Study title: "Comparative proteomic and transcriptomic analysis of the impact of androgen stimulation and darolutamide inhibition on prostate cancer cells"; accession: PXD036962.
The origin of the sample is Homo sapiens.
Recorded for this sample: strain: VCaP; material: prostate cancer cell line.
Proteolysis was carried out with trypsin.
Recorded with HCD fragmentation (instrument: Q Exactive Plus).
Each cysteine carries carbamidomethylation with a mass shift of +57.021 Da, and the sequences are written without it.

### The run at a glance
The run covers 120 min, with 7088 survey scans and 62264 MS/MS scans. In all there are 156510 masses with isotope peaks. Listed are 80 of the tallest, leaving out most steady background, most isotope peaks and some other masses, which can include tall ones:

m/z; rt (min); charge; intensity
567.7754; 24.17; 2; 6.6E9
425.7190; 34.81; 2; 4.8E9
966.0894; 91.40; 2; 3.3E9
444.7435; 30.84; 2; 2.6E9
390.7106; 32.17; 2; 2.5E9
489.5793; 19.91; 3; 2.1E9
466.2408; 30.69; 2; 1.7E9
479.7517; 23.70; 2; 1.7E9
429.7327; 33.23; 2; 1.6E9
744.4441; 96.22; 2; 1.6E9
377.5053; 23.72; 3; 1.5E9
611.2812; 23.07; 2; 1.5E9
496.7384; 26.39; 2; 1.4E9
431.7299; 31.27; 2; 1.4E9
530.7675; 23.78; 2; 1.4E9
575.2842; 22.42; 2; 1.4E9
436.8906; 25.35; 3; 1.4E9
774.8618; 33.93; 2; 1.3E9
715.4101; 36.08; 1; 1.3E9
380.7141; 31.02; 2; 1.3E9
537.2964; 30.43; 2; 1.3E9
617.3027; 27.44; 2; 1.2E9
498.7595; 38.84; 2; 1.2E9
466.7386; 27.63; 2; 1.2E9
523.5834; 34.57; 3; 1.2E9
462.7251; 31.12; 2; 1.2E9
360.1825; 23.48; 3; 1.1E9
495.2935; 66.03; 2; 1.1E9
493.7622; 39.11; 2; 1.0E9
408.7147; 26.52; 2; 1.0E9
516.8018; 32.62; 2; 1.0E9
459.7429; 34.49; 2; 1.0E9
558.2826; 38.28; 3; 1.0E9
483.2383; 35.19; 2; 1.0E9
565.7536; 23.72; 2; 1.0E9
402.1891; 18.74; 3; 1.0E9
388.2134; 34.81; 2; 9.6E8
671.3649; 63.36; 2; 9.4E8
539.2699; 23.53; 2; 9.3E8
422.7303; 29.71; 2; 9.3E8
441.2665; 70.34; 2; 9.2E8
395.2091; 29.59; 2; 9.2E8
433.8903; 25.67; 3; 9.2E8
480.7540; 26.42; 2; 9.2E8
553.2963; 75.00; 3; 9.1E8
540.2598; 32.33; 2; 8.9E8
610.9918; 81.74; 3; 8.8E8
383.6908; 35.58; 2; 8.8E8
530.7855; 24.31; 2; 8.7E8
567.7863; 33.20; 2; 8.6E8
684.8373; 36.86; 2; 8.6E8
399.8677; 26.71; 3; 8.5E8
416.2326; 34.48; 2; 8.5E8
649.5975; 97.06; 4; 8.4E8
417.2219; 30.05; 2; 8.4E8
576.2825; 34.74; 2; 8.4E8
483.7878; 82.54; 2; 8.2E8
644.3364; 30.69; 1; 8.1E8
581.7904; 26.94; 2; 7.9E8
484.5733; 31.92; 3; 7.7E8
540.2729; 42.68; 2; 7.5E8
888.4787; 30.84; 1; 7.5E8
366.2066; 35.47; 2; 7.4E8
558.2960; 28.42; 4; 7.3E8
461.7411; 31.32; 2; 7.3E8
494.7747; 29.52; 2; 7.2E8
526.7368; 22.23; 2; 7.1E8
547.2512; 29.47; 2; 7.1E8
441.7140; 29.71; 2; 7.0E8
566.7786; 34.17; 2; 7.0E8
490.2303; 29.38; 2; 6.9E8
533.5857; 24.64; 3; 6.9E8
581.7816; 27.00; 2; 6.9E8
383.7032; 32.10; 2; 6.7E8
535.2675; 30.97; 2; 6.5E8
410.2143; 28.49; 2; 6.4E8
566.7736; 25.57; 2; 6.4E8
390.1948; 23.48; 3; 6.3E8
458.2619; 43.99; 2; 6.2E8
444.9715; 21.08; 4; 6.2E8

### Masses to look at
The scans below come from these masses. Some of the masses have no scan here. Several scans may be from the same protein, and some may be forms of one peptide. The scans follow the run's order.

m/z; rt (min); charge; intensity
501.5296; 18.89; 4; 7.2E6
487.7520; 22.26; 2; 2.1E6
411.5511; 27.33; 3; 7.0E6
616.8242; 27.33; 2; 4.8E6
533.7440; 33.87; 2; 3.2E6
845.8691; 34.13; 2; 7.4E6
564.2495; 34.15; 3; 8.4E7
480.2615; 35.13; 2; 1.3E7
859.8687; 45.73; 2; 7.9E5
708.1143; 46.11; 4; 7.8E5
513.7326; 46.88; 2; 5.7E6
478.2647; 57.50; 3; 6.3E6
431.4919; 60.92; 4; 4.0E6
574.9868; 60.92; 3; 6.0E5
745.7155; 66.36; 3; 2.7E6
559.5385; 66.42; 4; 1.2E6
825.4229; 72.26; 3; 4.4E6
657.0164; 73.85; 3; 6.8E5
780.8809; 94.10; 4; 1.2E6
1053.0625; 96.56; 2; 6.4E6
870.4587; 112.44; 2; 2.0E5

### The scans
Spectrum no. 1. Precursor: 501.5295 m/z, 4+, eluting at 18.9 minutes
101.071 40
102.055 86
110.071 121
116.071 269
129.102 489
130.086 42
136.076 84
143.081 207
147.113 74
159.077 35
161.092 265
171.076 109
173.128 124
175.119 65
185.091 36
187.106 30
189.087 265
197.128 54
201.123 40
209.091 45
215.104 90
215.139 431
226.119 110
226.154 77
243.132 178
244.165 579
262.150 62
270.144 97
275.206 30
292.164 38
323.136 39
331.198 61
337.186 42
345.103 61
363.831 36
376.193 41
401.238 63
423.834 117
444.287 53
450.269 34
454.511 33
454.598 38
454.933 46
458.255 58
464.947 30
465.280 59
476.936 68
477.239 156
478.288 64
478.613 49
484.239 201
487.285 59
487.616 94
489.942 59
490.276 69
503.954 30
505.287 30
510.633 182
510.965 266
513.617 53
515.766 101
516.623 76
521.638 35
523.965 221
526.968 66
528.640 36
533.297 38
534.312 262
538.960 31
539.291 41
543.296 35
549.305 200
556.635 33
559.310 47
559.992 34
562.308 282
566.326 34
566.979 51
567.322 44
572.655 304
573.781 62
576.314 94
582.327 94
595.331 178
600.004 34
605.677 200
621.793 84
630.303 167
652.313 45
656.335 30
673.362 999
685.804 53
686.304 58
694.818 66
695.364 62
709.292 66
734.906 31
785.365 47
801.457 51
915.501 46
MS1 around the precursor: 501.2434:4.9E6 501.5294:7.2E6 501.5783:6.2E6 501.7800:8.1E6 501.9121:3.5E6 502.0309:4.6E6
Top candidate: no confident match
Some peaks fit a peptide that may have been co-isolated: LENNDNKPVTNSR, 3+, precursor 500.92. Ions: 175.119 y1; 243.132 b2; 262.150 y2; 376.193 y3; 477.239 y4; 576.314 y5; 673.362 y6; 801.457 y7; 915.501 y8

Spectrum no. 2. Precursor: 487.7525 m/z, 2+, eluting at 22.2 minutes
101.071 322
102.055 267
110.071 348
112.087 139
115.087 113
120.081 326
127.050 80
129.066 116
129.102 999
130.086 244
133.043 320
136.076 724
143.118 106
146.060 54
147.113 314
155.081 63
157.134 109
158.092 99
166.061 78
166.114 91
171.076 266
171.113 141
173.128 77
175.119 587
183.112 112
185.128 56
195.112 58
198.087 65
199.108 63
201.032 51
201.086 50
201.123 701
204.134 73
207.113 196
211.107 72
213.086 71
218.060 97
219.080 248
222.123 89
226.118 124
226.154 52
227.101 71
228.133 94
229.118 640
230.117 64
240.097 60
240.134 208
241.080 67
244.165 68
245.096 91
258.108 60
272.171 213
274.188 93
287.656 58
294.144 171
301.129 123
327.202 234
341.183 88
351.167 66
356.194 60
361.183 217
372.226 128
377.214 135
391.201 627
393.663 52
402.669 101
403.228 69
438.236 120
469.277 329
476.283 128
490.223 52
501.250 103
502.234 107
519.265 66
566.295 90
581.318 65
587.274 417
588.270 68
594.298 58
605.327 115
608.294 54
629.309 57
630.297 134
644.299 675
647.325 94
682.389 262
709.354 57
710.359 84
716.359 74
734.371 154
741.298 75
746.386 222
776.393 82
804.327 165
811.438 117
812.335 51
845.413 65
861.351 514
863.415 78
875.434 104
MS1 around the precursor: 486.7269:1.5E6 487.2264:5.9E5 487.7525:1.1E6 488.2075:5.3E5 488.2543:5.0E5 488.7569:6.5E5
Top candidate: VEVQQPM[Oxidation]K
Confidence in the match: near certain, 99%
From: a variant or close relative of Guanine nucleotide exchange factor VAV2 (VAV2, P52735)
Annotated peaks: 129.102 y1-H2O; 201.123 a2; 229.118 b2; 391.201 y3; 101.071 immonium Q; 147.113 y1; 102.055 immonium E; 682.389 y6-CH4SO; 130.086 y1-NH3; 327.202 y3-CH4SO; 746.386 y6; 294.144 y2; 630.297 y5-NH3; 438.236 b4-H2O; 502.234 y4-NH3; 875.434 y7; 501.250 y4-H2O; 647.325 y5; 566.295 b5-H2O; 211.107 b2-H2O; 519.265 y4; 356.194 internal VQQ
Probable second peptide in the scan: LGCGPEGER, 2+, precursor 487.72. Ions: 171.113 b2; 175.119 y1; 361.183 y3; 490.223 y4; 587.274 y5; 644.299 y6; 804.327 y7; 861.351 y8

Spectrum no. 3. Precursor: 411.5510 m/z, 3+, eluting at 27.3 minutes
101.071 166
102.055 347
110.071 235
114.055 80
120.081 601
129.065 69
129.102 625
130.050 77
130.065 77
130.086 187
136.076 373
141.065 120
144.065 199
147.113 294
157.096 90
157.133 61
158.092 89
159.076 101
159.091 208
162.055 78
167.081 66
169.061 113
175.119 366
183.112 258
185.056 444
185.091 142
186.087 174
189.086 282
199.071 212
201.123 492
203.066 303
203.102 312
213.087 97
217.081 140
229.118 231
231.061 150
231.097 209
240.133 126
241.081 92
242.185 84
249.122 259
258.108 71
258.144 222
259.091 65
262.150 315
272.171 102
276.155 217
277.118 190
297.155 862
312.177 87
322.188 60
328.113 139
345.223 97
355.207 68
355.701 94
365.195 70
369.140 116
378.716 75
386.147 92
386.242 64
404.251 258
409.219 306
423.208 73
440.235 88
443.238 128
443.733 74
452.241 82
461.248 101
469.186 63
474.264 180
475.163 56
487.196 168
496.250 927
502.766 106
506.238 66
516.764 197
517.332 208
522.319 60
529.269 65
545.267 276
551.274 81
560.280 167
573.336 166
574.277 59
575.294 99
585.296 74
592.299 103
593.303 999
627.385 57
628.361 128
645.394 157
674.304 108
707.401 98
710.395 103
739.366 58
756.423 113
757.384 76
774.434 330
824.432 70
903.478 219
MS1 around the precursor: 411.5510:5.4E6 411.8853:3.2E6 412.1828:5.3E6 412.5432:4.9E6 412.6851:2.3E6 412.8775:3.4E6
Top candidate: LDTEEQLKEK
Confidence in the match: near certain, 99%
From: Polyribonucleotide nucleotidyltransferase 1, mitochondrial (PNPT1, Q8TCS8)
Annotated peaks: 129.102 y1-H2O; 201.123 a2; 102.055 immonium E; 774.434 y6; 147.113 y1; 404.251 y3; 229.118 b2; 258.144 y2-H2O; 903.478 y7; 276.155 y2; 517.332 y4; 130.086 y1-NH3; 560.280 y9 2+; 101.071 immonium Q; 645.394 y5; 443.238 y7-H2O 2+; 628.361 y5-NH3; 756.423 y6-H2O; 502.766 y8 2+; 452.241 y7 2+; 551.274 y9-H2O 2+; 378.716 y6-H2O 2+; 443.733 y7-NH3 2+; 386.242 y3-H2O; 627.385 y5-H2O
Probable second peptide in the scan: ANEPNHVELGR, 3+, precursor 412.54. Ions: 175.119 y1; 186.087 b2; 345.223 y3; 474.264 y4; 573.336 y5; 710.395 y6; 824.432 y7

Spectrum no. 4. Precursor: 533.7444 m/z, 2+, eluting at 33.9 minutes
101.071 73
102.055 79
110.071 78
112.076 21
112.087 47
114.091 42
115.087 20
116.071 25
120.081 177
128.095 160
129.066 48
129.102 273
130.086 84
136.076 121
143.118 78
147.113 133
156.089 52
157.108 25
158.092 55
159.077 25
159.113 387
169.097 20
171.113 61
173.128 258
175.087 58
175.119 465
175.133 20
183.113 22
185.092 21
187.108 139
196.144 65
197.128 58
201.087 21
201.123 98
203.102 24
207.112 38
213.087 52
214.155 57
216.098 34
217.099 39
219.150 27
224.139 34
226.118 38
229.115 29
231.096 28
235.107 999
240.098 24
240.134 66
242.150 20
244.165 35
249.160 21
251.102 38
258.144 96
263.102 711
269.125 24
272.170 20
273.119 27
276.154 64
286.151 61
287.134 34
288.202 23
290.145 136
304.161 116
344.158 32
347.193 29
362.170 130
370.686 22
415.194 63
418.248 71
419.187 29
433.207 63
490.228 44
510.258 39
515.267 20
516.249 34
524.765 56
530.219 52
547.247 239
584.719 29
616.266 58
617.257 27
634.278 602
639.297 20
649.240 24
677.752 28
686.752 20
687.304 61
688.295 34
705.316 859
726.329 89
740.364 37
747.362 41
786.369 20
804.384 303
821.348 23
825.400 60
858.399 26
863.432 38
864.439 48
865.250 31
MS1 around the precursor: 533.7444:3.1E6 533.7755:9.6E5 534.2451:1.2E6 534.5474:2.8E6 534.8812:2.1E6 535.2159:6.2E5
Top candidate: DFVASGAEDR
Confidence in the match: near certain, 99%
From: F-box/WD repeat-containing protein 5 (FBXW5, Q969U6)
Annotated peaks: 235.107 a2; 705.316 y7; 263.102 b2; 634.278 y6; 175.119 y1; 804.384 y8; 547.247 y5; 120.081 immonium F; 290.145 y2; 362.170 b3; 258.144 internal VAS; 102.055 immonium E; 143.118 internal VA-CO; 101.071 internal GA-CO; 240.134 internal VAS-H2O; 433.207 b4; 415.194 b4-H2O; 171.113 internal VA; 687.304 y7-H2O; 616.266 y6-H2O; 158.092 y1-NH3; 530.219 y5-NH3; 129.066 internal GA; 112.087 immonium R-NH3; 490.228 y4; 287.134 internal ASGA; 216.098 internal ASG; 688.295 y7-NH3; 344.158 b3-H2O; 419.187 y3; 273.119 y2-NH3; 617.257 y6-NH3; 159.077 internal AS; 157.108 y1-H2O; 201.087 internal AE; 786.369 y8-H2O

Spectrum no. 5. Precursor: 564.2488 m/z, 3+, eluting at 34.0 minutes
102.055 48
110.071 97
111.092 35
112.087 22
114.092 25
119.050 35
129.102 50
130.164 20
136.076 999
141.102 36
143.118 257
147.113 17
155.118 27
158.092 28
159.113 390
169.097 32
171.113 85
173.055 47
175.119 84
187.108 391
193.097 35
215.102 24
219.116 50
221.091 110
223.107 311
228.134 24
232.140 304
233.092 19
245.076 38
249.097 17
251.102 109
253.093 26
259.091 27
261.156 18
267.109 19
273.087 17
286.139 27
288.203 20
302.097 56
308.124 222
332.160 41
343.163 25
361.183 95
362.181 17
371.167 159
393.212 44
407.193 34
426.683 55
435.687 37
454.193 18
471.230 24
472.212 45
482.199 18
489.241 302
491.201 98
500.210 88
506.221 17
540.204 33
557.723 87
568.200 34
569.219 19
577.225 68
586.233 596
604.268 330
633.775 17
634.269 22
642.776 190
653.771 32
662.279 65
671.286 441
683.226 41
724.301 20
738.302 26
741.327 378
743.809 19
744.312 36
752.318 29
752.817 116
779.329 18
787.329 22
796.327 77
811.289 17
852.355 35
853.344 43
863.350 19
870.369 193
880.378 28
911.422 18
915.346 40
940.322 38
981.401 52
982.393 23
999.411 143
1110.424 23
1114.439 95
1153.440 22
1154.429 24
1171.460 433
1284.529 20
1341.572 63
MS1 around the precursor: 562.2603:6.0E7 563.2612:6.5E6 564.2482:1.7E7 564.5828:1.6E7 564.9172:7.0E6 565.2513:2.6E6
Top candidate: VSYGIGDEEHDQEGR
Confidence in the match: near certain, 99%
From: DNA repair nuclease/redox regulator APEX1 (APEX1, P27695)
Annotated peaks: 136.076 immonium Y; 586.233 y10 2+; 671.286 y12 2+; 1171.460 y10; 187.108 b2; 159.113 a2; 741.327 y6; 604.268 y5; 223.107 internal SY-CO; 232.140 y2; 489.241 y4; 143.118 internal GI-CO; 308.124 internal SYG; 870.369 y7; 642.776 y11 2+; 371.167 y6 2+; 999.411 y8; 752.817 y13 2+; 221.091 internal YG; 251.102 internal SY; 491.201 y8-H2O 2+; 110.071 immonium H; 1114.439 y9; 361.183 y3; 500.210 y8 2+; 557.723 y9 2+; 171.113 internal GI; 175.119 y1; 796.327 y14 2+; 577.225 y10-H2O 2+; 662.279 y12-H2O 2+; 1341.572 y12; 302.097 internal GDE; 426.683 y7-H2O 2+; 981.401 y8-H2O; 102.055 immonium E; 173.055 internal GD; 472.212 y4-NH3; 853.344 y7-NH3; 332.160 b3-H2O; 245.076 internal DE; 435.687 y7 2+; 852.355 y7-H2O; 193.097 internal YG-CO; 407.193 b4; 169.097 b2-H2O; 158.092 y1-NH3; 259.091 internal EE; 286.139 internal IGD; 253.093 internal HD; 343.163 internal GIGD; 1154.429 y10-NH3; 228.134 internal GIG; 471.230 y4-H2O; 982.393 y8-NH3; 1153.440 y10-H2O; 112.087 immonium R-NH3; 787.329 y14-H2O 2+; 724.301 y6-NH3; 267.109 internal EH; 743.809 y13-H2O 2+; 233.092 internal SY-H2O; 249.097 internal EH-H2O; 633.775 y11-H2O 2+

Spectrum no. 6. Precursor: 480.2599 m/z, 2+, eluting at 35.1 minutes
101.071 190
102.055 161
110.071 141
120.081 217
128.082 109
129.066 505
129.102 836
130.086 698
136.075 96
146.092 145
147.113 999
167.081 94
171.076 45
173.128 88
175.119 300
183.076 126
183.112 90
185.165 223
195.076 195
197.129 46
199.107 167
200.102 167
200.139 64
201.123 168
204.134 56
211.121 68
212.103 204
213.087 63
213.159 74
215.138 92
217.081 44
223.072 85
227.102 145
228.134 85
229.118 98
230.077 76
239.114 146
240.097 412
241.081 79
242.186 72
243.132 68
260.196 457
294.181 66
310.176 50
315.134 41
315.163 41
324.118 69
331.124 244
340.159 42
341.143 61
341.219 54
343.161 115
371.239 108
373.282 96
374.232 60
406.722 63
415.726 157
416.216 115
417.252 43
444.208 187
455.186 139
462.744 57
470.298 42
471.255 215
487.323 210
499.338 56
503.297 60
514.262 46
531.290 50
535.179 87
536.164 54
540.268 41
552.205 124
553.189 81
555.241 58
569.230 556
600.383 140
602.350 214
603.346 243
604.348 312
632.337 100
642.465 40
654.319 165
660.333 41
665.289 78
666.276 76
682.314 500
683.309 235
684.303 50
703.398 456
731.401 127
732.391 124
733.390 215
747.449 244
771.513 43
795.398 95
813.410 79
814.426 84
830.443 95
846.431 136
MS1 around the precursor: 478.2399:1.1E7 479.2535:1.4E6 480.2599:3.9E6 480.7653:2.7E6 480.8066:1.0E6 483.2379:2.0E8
Top candidate: QQTDNLLK
Confidence in the match: near certain, 99%
From: Guanine nucleotide exchange factor VAV2 (VAV2, P52735)
Annotated peaks: 147.113 y1; 129.102 y1-H2O; 130.086 y1-NH3; 569.230 b5-H2O; 682.314 b6-H2O; 260.196 y2; 703.398 y6; 240.097 b2-NH3; 331.124 internal TDN; 471.255 p-H2O 2+; 602.350 y5; 487.323 y4; 101.071 a1; 444.208 internal TDNL; 239.114 b2-H2O; 455.186 b4-H2O; 343.161 internal DNL; 373.282 y3; 795.398 b7-H2O; 814.426 y7-NH3; 813.410 b7; 242.186 y2-H2O; 341.143 b3-NH3; 341.219 internal NLL; 470.298 y4-NH3; 340.159 b3-H2O

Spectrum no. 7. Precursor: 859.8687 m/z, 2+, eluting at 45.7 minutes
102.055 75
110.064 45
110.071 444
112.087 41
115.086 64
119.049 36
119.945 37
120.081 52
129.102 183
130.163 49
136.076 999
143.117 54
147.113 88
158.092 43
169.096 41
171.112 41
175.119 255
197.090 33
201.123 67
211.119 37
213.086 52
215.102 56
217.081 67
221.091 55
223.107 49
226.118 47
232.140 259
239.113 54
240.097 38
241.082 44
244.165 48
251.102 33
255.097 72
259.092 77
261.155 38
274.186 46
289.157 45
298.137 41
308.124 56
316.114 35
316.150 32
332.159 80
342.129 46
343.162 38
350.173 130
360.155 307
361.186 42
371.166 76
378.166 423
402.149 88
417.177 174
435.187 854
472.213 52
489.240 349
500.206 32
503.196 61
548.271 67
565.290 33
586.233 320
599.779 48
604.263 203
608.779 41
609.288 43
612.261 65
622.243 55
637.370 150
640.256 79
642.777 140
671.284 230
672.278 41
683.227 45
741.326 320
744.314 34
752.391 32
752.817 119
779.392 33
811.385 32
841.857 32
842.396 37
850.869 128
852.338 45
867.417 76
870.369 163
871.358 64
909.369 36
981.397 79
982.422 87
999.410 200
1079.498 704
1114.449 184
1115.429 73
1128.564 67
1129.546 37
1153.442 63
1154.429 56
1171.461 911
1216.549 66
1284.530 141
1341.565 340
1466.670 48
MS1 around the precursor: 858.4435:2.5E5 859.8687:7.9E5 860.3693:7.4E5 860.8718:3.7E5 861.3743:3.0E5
Against scan 5, the neutral mass is about 28.00 Da heavier. Recurring here: scan 5's y8 2+, y9, y10, y10 2+, y11 2+, y12, y12 2+ and y13 2+. Moved by the same mass: scan 5's b2 to 215.102, b4 to 435.187.
Top candidate: [Formyl]-VSYGIGDEEHDQEGR
Confidence in the match: very likely, 90%
From: DNA repair nuclease/redox regulator APEX1 (APEX1, P27695)
Annotated peaks: 136.076 immonium Y; 1171.461 y10; 435.187 b4; 110.071 immonium H; 378.166 b3; 489.240 y4; 1341.565 y12; 741.326 y6; 586.233 y10 2+; 360.155 b3-H2O; 232.140 y2; 175.119 y1; 671.284 y12 2+; 604.263 y5; 999.410 y8; 1114.449 y9; 417.177 b4-H2O; 870.369 y7; 1284.530 y11; 642.777 y11 2+; 350.173 a3; 850.869 p-H2O 2+; 752.817 y13 2+; 981.397 y8-H2O; 259.092 internal EE; 102.055 immonium E; 548.271 b5; 1153.442 y10-H2O; 215.102 b2; 1154.429 y10-NH3; 308.124 internal SYG; 221.091 internal YG; 143.117 internal GI-CO; 472.213 y4-NH3; 223.107 internal SY-CO; 241.082 internal EE-H2O; 158.092 y1-NH3; 361.186 y3; 112.087 immonium R-NH3; 171.112 internal GI; 343.162 internal GIGD; 251.102 internal SY; 197.090 b2-H2O; 500.206 y8 2+

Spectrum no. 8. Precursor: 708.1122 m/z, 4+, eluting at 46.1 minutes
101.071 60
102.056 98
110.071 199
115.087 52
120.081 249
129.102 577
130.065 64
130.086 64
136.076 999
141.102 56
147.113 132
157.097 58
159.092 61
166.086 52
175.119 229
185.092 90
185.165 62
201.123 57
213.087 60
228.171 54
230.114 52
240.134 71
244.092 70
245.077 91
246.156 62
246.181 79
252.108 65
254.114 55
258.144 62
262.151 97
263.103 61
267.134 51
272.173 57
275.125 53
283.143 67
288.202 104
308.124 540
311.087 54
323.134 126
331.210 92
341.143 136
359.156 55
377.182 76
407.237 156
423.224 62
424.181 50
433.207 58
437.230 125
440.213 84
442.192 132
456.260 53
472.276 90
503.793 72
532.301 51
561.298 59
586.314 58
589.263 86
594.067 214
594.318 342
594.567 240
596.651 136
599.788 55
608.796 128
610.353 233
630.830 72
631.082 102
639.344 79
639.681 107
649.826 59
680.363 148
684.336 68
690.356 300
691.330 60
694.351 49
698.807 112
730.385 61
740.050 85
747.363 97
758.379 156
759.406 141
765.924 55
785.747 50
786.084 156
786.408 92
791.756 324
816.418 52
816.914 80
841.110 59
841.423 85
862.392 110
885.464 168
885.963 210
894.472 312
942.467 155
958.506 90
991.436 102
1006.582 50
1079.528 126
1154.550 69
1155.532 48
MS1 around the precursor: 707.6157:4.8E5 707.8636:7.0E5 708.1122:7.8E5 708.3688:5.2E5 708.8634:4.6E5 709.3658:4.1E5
Top candidate: SGYFPSSSVKPCPVDGRPPISRPPSR selected as M+2
Confidence in the match: near certain, 99%
From: Guanine nucleotide exchange factor VAV2 (VAV2, P52735)
Annotated peaks: 136.076 immonium Y; 308.124 b3; 791.756 y22 3+; 894.472 y16 2+; 120.081 immonium F; 610.353 y11 2+; 175.119 y1; 885.963 y16-NH3 2+; 885.464 y16-H2O 2+; 407.237 y11 3+; 759.406 y21 3+; 596.651 y16 3+; 639.681 y17 3+ M+1; 631.082 y23 4+ M+1; 747.363 b14 2+; 262.151 y2; 958.506 y17 2+; 639.344 y17 3+; 503.793 y9 2+; 630.830 y23 4+; 730.385 y20 3+; 359.156 internal PSSS; 765.924 y14 2+; 456.260 y4; 1006.582 y9

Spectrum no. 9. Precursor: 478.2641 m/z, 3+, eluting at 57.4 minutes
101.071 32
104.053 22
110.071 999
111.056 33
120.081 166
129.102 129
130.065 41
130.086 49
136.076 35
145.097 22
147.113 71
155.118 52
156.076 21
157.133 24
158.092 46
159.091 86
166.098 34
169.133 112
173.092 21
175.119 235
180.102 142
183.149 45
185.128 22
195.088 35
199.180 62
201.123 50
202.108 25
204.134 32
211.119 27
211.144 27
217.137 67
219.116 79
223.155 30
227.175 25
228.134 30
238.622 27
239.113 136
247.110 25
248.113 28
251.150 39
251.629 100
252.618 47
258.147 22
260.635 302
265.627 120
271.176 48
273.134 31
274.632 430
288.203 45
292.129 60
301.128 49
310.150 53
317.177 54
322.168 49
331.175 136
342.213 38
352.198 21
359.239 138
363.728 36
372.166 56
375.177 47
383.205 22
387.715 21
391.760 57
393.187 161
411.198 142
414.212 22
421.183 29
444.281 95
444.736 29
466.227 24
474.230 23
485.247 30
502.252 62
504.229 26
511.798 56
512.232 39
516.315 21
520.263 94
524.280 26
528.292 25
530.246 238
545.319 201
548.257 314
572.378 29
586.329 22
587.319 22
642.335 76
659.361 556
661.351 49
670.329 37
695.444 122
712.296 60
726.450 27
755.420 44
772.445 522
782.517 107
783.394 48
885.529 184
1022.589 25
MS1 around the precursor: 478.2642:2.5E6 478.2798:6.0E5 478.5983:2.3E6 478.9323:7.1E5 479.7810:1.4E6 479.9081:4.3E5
Top candidate: HTATHLLNWALR
Confidence in the match: near certain, 99%
From: Alanine--tRNA ligase, mitochondrial (AARS2, Q5JTZ9)
Annotated peaks: 110.071 immonium H; 659.361 y5; 772.445 y6; 274.632 b5 2+; 548.257 b5; 530.246 b5-H2O; 175.119 y1; 545.319 y4; 885.529 y7; 393.187 b4-H2O; 411.198 b4; 359.239 y3; 239.113 b2; 331.175 b6 2+; 265.627 b5-H2O 2+; 520.263 a5; 159.091 immonium W; 642.335 y5-NH3; 199.180 internal LL-CO; 372.166 internal NWA; 511.798 y8 2+; 310.150 b3; 301.128 internal NW; 322.168 b6-H2O 2+; 271.176 y2-NH3; 158.092 y1-NH3; 288.203 y2; 755.420 y6-NH3; 251.150 internal HL; 342.213 y3-NH3; 111.056 b2-H2O 2+; 273.134 internal NW-CO; 223.155 internal HL-CO; 485.247 internal LNWA; 228.134 internal LN; 444.736 b8 2+; 211.119 a2; 227.175 internal LL; 1022.589 y8; 528.292 y4-NH3; 157.133 internal AL-CO; 185.128 internal AL; 145.097 internal TA-CO; 383.205 a4; 414.212 internal LNW; 173.092 internal TA; 387.715 b7 2+; 352.198 internal THL

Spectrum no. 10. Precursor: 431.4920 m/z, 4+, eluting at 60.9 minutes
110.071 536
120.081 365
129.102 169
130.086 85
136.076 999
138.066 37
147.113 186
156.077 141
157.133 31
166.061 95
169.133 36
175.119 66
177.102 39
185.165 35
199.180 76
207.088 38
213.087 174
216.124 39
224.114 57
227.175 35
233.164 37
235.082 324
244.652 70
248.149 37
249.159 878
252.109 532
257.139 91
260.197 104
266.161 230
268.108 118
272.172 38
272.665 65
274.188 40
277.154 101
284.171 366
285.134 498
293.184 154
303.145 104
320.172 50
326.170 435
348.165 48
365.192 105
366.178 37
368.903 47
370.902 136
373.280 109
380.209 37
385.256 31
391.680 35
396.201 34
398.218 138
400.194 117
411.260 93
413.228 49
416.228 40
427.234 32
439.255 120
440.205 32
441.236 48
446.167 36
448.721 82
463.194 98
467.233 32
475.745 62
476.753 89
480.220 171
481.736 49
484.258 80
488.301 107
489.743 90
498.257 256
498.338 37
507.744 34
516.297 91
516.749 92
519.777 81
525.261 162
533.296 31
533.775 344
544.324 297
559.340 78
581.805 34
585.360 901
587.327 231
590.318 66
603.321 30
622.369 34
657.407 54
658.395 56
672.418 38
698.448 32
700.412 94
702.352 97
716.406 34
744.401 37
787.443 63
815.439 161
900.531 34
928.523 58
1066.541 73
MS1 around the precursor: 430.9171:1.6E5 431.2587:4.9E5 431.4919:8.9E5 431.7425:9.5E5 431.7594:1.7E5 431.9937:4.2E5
Top candidate: NHLDYRPVALLFHK
Confidence in the match: near certain, 99%
From: Phosphatidylinositol 3,4,5-trisphosphate 3-phosphatase and dual-specificity protein phosphatase PTEN (PTEN, P60484)
Annotated peaks: 136.076 immonium Y; 110.071 immonium H; 252.109 b2; 285.134 internal FH; 284.171 y2; 120.081 immonium F; 533.775 b9 2+; 235.082 b2-NH3; 544.324 y4; 498.257 b8 2+; 266.161 y2-H2O; 147.113 y1; 480.220 b4; 129.102 y1-H2O; 525.261 b9-NH3 2+; 398.218 internal LFH; 400.194 b6 2+; 365.192 b3; 463.194 b4-NH3; 257.139 internal FH-CO; 489.743 b8-NH3 2+; 130.086 y1-NH3; 448.721 b7 2+; 199.180 internal LL-CO; 1066.541 b9; 590.318 b10 2+; 272.665 y4 2+; 224.114 a2; 657.407 y5; 320.172 internal YR; 413.228 y3-H2O; 348.165 b3-NH3; 216.124 y3 2+; 366.178 internal HLD; 227.175 internal LL; 391.680 b6-NH3 2+; 581.805 b10-NH3 2+; 622.369 y10 2+; 427.234 p-NH3 4+; 440.205 b7-NH3 2+

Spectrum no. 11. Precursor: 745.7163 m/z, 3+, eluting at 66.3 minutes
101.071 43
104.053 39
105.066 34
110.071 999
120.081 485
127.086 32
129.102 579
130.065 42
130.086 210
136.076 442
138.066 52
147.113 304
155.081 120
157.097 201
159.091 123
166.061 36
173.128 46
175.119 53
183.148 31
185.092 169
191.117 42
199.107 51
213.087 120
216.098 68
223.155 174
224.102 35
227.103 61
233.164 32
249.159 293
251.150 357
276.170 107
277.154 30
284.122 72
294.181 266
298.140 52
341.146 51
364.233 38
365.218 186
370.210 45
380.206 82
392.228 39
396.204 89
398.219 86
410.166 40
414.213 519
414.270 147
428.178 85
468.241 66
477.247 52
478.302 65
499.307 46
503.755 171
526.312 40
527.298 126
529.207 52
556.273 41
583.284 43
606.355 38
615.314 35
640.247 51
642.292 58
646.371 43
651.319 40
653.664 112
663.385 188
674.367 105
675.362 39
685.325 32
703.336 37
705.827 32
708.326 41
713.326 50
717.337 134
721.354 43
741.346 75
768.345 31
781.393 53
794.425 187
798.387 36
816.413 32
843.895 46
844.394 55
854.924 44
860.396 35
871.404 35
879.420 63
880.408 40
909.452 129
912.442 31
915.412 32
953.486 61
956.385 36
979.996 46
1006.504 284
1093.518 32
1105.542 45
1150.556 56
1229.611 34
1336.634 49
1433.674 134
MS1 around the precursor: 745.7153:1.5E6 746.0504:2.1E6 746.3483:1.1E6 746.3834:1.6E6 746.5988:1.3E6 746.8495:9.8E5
Top candidate: YLHLFKPGEGSPDMGGAIAFK
Confidence in the match: near certain, 99%
From: Zinc finger protein castor homolog 1 (CASZ1, Q86V15)
Annotated peaks: 110.071 immonium H; 129.102 y1-H2O; 414.213 b3; 120.081 immonium F; 136.076 immonium Y; 251.150 internal LH; 147.113 y1; 249.159 a2; 1006.504 y10; 294.181 y2; 130.086 y1-NH3; 157.097 internal SP-CO; 663.385 y7; 794.425 y8; 365.218 y3; 223.155 internal LH-CO; 503.755 y10 2+; 185.092 internal SP; 717.337 y15 2+; 1433.674 y15; 909.452 y9; 527.298 b4; 155.081 internal PG; 213.087 internal PD; 653.664 y19 3+; 276.170 y2-H2O; 674.367 b5; 396.204 b3-H2O; 398.219 internal HLF; 428.178 internal PGEGS; 284.122 internal PGE; 478.302 y4; 879.420 b17 2+; 1150.556 y12; 844.394 b16 2+ M+1; 781.393 y16 2+; 529.207 internal PDMGGA; 341.146 internal PGEG; 1336.634 y14; 843.895 b16 2+; 979.996 y19 2+; 854.924 y17 2+; 646.371 a5; 721.354 b13 2+; 708.326 y15-H2O 2+; 526.312 internal HLFK; 104.053 immonium M; 606.355 y6; 364.233 internal LHL; 615.314 b11 2+; 1093.518 y11; 127.086 internal PG-CO; 277.154 b2

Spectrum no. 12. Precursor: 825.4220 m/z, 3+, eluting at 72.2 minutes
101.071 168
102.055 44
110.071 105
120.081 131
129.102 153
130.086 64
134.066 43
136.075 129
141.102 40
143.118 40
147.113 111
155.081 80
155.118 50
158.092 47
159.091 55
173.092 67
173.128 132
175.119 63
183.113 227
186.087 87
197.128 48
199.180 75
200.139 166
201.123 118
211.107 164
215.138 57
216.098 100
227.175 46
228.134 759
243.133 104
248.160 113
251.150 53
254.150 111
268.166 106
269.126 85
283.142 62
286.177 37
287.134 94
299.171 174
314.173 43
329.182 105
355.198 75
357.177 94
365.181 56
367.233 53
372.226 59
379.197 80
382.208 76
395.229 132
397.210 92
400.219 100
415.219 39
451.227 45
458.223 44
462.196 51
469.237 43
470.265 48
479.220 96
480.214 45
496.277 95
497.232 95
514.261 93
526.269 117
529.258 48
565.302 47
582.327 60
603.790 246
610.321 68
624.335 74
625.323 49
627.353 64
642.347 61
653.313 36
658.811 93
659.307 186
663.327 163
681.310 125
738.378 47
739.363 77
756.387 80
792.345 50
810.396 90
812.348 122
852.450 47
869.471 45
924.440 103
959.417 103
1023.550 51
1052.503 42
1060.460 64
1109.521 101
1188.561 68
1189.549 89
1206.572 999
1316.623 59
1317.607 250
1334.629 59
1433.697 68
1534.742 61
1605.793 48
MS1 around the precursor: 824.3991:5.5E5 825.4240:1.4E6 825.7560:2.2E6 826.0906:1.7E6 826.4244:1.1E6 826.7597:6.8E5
Top candidate: LNATNIELATVQPGQNFHMFTK
Confidence in the match: near certain, 99%
From: Proteasome subunit alpha type-5 (PSMA5, P28066)
Annotated peaks: 1206.572 y10; 228.134 b2; 1317.607 y11-NH3; 603.790 y10 2+; 183.113 internal TV-H2O; 659.307 y11-NH3 2+; 299.171 b3; 101.071 immonium Q; 200.139 a2; 211.107 b2-NH3; 663.327 y5; 129.102 y1-H2O; 173.128 internal TV-CO; 395.229 y3; 120.081 immonium F; 681.310 internal PGQNFH; 201.123 internal TV; 526.269 y4; 248.160 y2; 147.113 y1; 268.166 internal LAT-H2O; 110.071 immonium H; 329.182 internal TNI; 243.133 internal IE; 924.440 y7; 1109.521 y9; 216.098 internal TN; 400.219 b4; 497.232 b5-NH3; 287.134 internal NAT; 357.177 internal NIE; 514.261 b5; 658.811 y11-H2O 2+; 810.396 y6; 1189.549 y10-NH3; 186.087 internal NA; 269.126 internal NAT-H2O; 155.081 internal PG; 756.387 b7; 739.363 b7-NH3; 382.208 b4-H2O; 610.321 b6-NH3; 1188.561 y10-H2O; 1433.697 y12; 173.092 internal AT; 130.086 y1-NH3; 283.142 internal QPG; 1534.742 y13; 1334.629 y11; 372.226 a4; 1316.623 y11-H2O; 215.138 internal IE-CO; 1023.550 b10-H2O; 1605.793 y14; 158.092 internal NA-CO; 852.450 b8-NH3; 738.378 b7-H2O; 869.471 b8; 458.223 internal TNIE; 102.055 immonium E; 314.173 internal ELA; 1052.503 y8; 415.219 internal ELAT; 286.177 internal LAT

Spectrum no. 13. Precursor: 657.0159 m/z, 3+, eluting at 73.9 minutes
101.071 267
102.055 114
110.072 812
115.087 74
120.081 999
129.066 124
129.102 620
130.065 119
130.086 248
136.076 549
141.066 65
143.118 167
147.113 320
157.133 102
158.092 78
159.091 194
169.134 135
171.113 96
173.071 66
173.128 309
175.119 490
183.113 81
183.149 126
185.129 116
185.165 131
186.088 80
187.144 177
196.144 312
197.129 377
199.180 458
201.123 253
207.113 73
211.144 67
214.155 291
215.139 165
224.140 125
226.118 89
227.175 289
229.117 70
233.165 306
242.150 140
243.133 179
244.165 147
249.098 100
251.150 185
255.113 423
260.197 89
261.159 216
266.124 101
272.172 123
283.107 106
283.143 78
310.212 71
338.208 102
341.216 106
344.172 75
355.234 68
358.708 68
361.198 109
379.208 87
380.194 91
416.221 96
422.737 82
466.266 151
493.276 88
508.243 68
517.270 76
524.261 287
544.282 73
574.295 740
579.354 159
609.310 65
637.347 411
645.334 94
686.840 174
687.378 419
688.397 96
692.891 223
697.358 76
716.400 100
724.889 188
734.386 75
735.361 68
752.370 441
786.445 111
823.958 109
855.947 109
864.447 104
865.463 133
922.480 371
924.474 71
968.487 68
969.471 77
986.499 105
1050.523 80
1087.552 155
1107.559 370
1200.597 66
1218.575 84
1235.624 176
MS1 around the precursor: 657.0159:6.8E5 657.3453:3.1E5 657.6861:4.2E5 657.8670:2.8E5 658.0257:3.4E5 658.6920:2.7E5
Top candidate: QLLELHQGQGLDIYWR
Confidence in the match: near certain, 99%
From: Geranylgeranyl pyrophosphate synthase (GGPS1, O95749)
Annotated peaks: 110.072 immonium H; 136.076 immonium Y; 175.119 y1; 752.370 y5; 637.347 y4; 922.480 y7; 1107.559 y9; 214.155 a2; 524.261 y3; 101.071 a1; 159.091 immonium W; 1235.624 y10; 686.840 y11 2+; 579.354 b5-H2O; 1087.552 b10-NH3; 466.266 b4-H2O; 242.150 b2; 865.463 y6; 224.140 b2-H2O; 102.055 immonium E; 361.198 y2; 864.447 y14 2+; 338.208 b3-NH3; 380.194 internal ELH; 493.276 internal LELH; 379.208 internal LHQ; 422.737 b7-H2O 2+; 158.092 y1-NH3; 344.172 y2-NH3; 734.386 y12-H2O 2+; 544.282 b10-NH3 2+; 358.708 b6-H2O 2+; 355.234 b3; 609.310 y10-H2O 2+

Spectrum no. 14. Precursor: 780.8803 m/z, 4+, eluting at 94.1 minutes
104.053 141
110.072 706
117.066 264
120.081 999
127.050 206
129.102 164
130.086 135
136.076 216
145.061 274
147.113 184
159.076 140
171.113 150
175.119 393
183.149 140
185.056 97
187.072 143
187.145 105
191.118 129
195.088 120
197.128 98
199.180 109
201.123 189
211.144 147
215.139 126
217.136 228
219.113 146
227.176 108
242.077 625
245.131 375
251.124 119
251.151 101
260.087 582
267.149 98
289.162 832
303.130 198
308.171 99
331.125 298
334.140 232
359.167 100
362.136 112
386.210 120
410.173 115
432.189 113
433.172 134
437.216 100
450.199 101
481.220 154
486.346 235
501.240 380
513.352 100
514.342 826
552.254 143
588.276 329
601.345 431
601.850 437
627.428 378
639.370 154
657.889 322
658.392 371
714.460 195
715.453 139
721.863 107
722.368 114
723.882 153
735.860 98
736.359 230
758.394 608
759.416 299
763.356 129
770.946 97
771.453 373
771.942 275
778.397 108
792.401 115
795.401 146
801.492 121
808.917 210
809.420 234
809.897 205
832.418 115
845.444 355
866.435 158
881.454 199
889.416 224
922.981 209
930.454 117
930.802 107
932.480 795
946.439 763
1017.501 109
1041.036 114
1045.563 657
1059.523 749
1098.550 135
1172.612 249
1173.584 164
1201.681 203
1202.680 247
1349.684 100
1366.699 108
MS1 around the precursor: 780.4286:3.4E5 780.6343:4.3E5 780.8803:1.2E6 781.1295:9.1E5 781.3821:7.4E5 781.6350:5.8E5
Top candidate: GSDAFFDALDHVIDIHGHIIGMGLSPDNR selected as M+1
Confidence in the match: near certain, 99%
From: F-box/WD repeat-containing protein 5 (FBXW5, Q969U6)
Annotated peaks: 120.081 immonium F; 289.162 y2; 946.439 y9; 1059.523 y10; 110.072 immonium H; 242.077 b3-H2O; 260.087 b3; 175.119 y1; 501.240 y4; 588.276 y5; 331.125 b4; 145.061 b2; 117.066 a2; 1172.612 y11; 809.420 y15 2+ M+1; 334.140 internal DAF; 889.416 y8; 808.917 y15 2+; 922.981 y17 2+; 127.050 b2-H2O; 881.454 y24 3+; 303.130 a4; 201.123 internal LS; 866.435 y16 2+; 171.113 internal IG; 219.113 internal AF; 187.072 internal DA; 104.053 immonium M; 159.076 internal DA-CO; 1098.550 y20 2+; 191.118 internal AF-CO; 195.088 internal HG; 251.124 y4 2+; 930.454 y25 3+; 410.173 internal FFD; 832.418 y23 3+; 1041.036 y19 2+; 199.180 internal II-CO; 227.176 internal II; 1366.699 y13; 251.151 internal IH; 437.216 internal ALDH; 308.171 internal IHG

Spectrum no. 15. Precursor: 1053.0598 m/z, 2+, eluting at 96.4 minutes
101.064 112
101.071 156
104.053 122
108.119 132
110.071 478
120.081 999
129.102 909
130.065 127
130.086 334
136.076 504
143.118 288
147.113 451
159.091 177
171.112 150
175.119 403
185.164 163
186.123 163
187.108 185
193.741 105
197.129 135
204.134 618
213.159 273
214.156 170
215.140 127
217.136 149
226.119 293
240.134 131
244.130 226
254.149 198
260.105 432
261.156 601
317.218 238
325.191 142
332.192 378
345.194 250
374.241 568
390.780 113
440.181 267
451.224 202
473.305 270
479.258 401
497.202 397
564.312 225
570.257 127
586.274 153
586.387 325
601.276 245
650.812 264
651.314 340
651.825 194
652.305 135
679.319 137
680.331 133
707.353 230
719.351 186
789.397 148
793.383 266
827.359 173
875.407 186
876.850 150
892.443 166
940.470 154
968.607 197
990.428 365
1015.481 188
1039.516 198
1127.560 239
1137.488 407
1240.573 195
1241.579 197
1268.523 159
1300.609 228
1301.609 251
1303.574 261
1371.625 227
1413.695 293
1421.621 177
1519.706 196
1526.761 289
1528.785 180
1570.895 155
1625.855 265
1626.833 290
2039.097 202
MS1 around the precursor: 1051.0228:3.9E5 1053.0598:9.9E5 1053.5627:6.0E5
Top candidate: [Formyl]-TFYGLHQDFPSVVLVGLGK
Confidence in the match: very likely, 85%
From: Cytosol aminopeptidase (LAP3, P28838)
Annotated peaks: 120.081 immonium F; 129.102 y1-H2O; 204.134 y2; 374.241 y4; 136.076 immonium Y; 110.071 immonium H; 147.113 y1; 1137.488 b9; 497.202 b4; 990.428 b8; 130.086 y1-NH3; 586.387 y6; 473.305 y5; 440.181 b3; 1303.574 b11-H2O; 317.218 y3; 968.607 y10; 1519.706 b13; 875.407 b7; 187.108 y2-NH3; 186.123 y2-H2O; 101.071 immonium Q

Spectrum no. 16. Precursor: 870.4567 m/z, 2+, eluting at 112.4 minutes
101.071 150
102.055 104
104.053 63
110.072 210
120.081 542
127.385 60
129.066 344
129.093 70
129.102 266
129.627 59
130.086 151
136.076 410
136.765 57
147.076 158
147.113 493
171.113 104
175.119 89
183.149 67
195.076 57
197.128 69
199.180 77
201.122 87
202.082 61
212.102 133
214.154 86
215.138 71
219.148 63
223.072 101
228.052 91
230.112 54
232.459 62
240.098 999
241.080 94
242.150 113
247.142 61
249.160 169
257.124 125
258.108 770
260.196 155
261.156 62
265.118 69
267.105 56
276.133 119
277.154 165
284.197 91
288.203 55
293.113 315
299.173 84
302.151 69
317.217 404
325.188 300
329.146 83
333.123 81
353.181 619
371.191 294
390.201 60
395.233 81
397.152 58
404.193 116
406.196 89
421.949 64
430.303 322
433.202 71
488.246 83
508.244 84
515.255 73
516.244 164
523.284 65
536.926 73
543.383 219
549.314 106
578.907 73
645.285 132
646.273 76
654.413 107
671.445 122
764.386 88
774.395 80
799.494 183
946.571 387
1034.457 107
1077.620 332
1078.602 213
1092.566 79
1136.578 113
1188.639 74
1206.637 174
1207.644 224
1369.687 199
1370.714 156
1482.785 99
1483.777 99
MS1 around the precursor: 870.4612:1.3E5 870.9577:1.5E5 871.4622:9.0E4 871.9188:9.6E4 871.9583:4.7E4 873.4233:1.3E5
Top candidate: EQLYEMFQQILGIK
Confidence in the match: near certain, 99%
From: Calcium-dependent secretion activator 2 (CADPS2, Q86UW7)
Annotated peaks: 240.098 b2-H2O; 258.108 b2; 353.181 b3-H2O; 120.081 immonium F; 147.113 y1; 136.076 immonium Y; 317.217 y3; 946.571 y8; 1077.620 y9; 430.303 y4; 293.113 internal YE; 371.191 b3; 129.102 y1-H2O; 1207.644 y10 M+1; 543.383 y5; 799.494 y7; 1206.637 y10; 249.160 internal LY-CO; 277.154 internal LY; 516.244 b4-H2O; 260.196 y2; 130.086 y1-NH3; 101.071 immonium Q; 645.285 b5-H2O; 257.124 internal QQ; 671.445 y6; 276.133 internal FQ; 404.193 internal FQQ; 242.150 internal QL; 654.413 y6-NH3; 171.113 internal LG; 102.055 a1; 1482.785 y12; 1483.777 y12 M+1; 241.080 b2-NH3; 284.197 internal ILG; 406.196 internal LYE; 214.154 internal QL-CO; 646.273 b5-NH3; 1188.639 y10-H2O; 265.118 internal YE-CO; 104.053 immonium M; 230.112 a2

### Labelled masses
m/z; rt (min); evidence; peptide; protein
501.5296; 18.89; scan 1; unknown; -
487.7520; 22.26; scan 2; VEVQQPM[Oxidation]K; a variant or close relative of VAV2
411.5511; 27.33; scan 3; LDTEEQLKEK; PNPT1
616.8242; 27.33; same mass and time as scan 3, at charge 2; LDTEEQLKEK; PNPT1
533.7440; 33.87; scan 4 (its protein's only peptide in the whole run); DFVASGAEDR; FBXW5 (rests on one peptide)
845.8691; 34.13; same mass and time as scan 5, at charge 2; VSYGIGDEEHDQEGR; APEX1
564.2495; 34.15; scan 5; VSYGIGDEEHDQEGR; APEX1
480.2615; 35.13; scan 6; QQTDNLLK; VAV2
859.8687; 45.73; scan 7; [Formyl]-VSYGIGDEEHDQEGR; APEX1
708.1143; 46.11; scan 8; SGYFPSSSVKPCPVDGRPPISRPPSR selected as M+2; VAV2
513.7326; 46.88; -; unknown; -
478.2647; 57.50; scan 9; HTATHLLNWALR; AARS2
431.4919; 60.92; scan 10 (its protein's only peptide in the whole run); NHLDYRPVALLFHK; PTEN (rests on one peptide)
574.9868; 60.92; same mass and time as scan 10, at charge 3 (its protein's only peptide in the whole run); NHLDYRPVALLFHK; PTEN (rests on one peptide)
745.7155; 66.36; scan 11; YLHLFKPGEGSPDMGGAIAFK; CASZ1
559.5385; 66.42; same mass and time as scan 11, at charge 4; YLHLFKPGEGSPDMGGAIAFK; CASZ1
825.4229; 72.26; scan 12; LNATNIELATVQPGQNFHMFTK; PSMA5
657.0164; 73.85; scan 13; QLLELHQGQGLDIYWR; GGPS1
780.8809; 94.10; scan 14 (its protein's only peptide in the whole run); GSDAFFDALDHVIDIHGHIIGMGLSPDNR selected as M+1; FBXW5 (rests on one peptide)
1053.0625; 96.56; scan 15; [Formyl]-TFYGLHQDFPSVVLVGLGK; LAP3
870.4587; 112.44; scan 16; EQLYEMFQQILGIK; CADPS2

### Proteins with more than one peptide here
- Scans 2, 6 and 8: 3 peptides of Guanine nucleotide exchange factor VAV2 (VAV2, P52735) or of its close relatives.
- Scans 4 and 14: 2 peptides of F-box/WD repeat-containing protein 5 (FBXW5, Q969U6). These scans cover residues 387-415 and 482-491 of its 566 residues.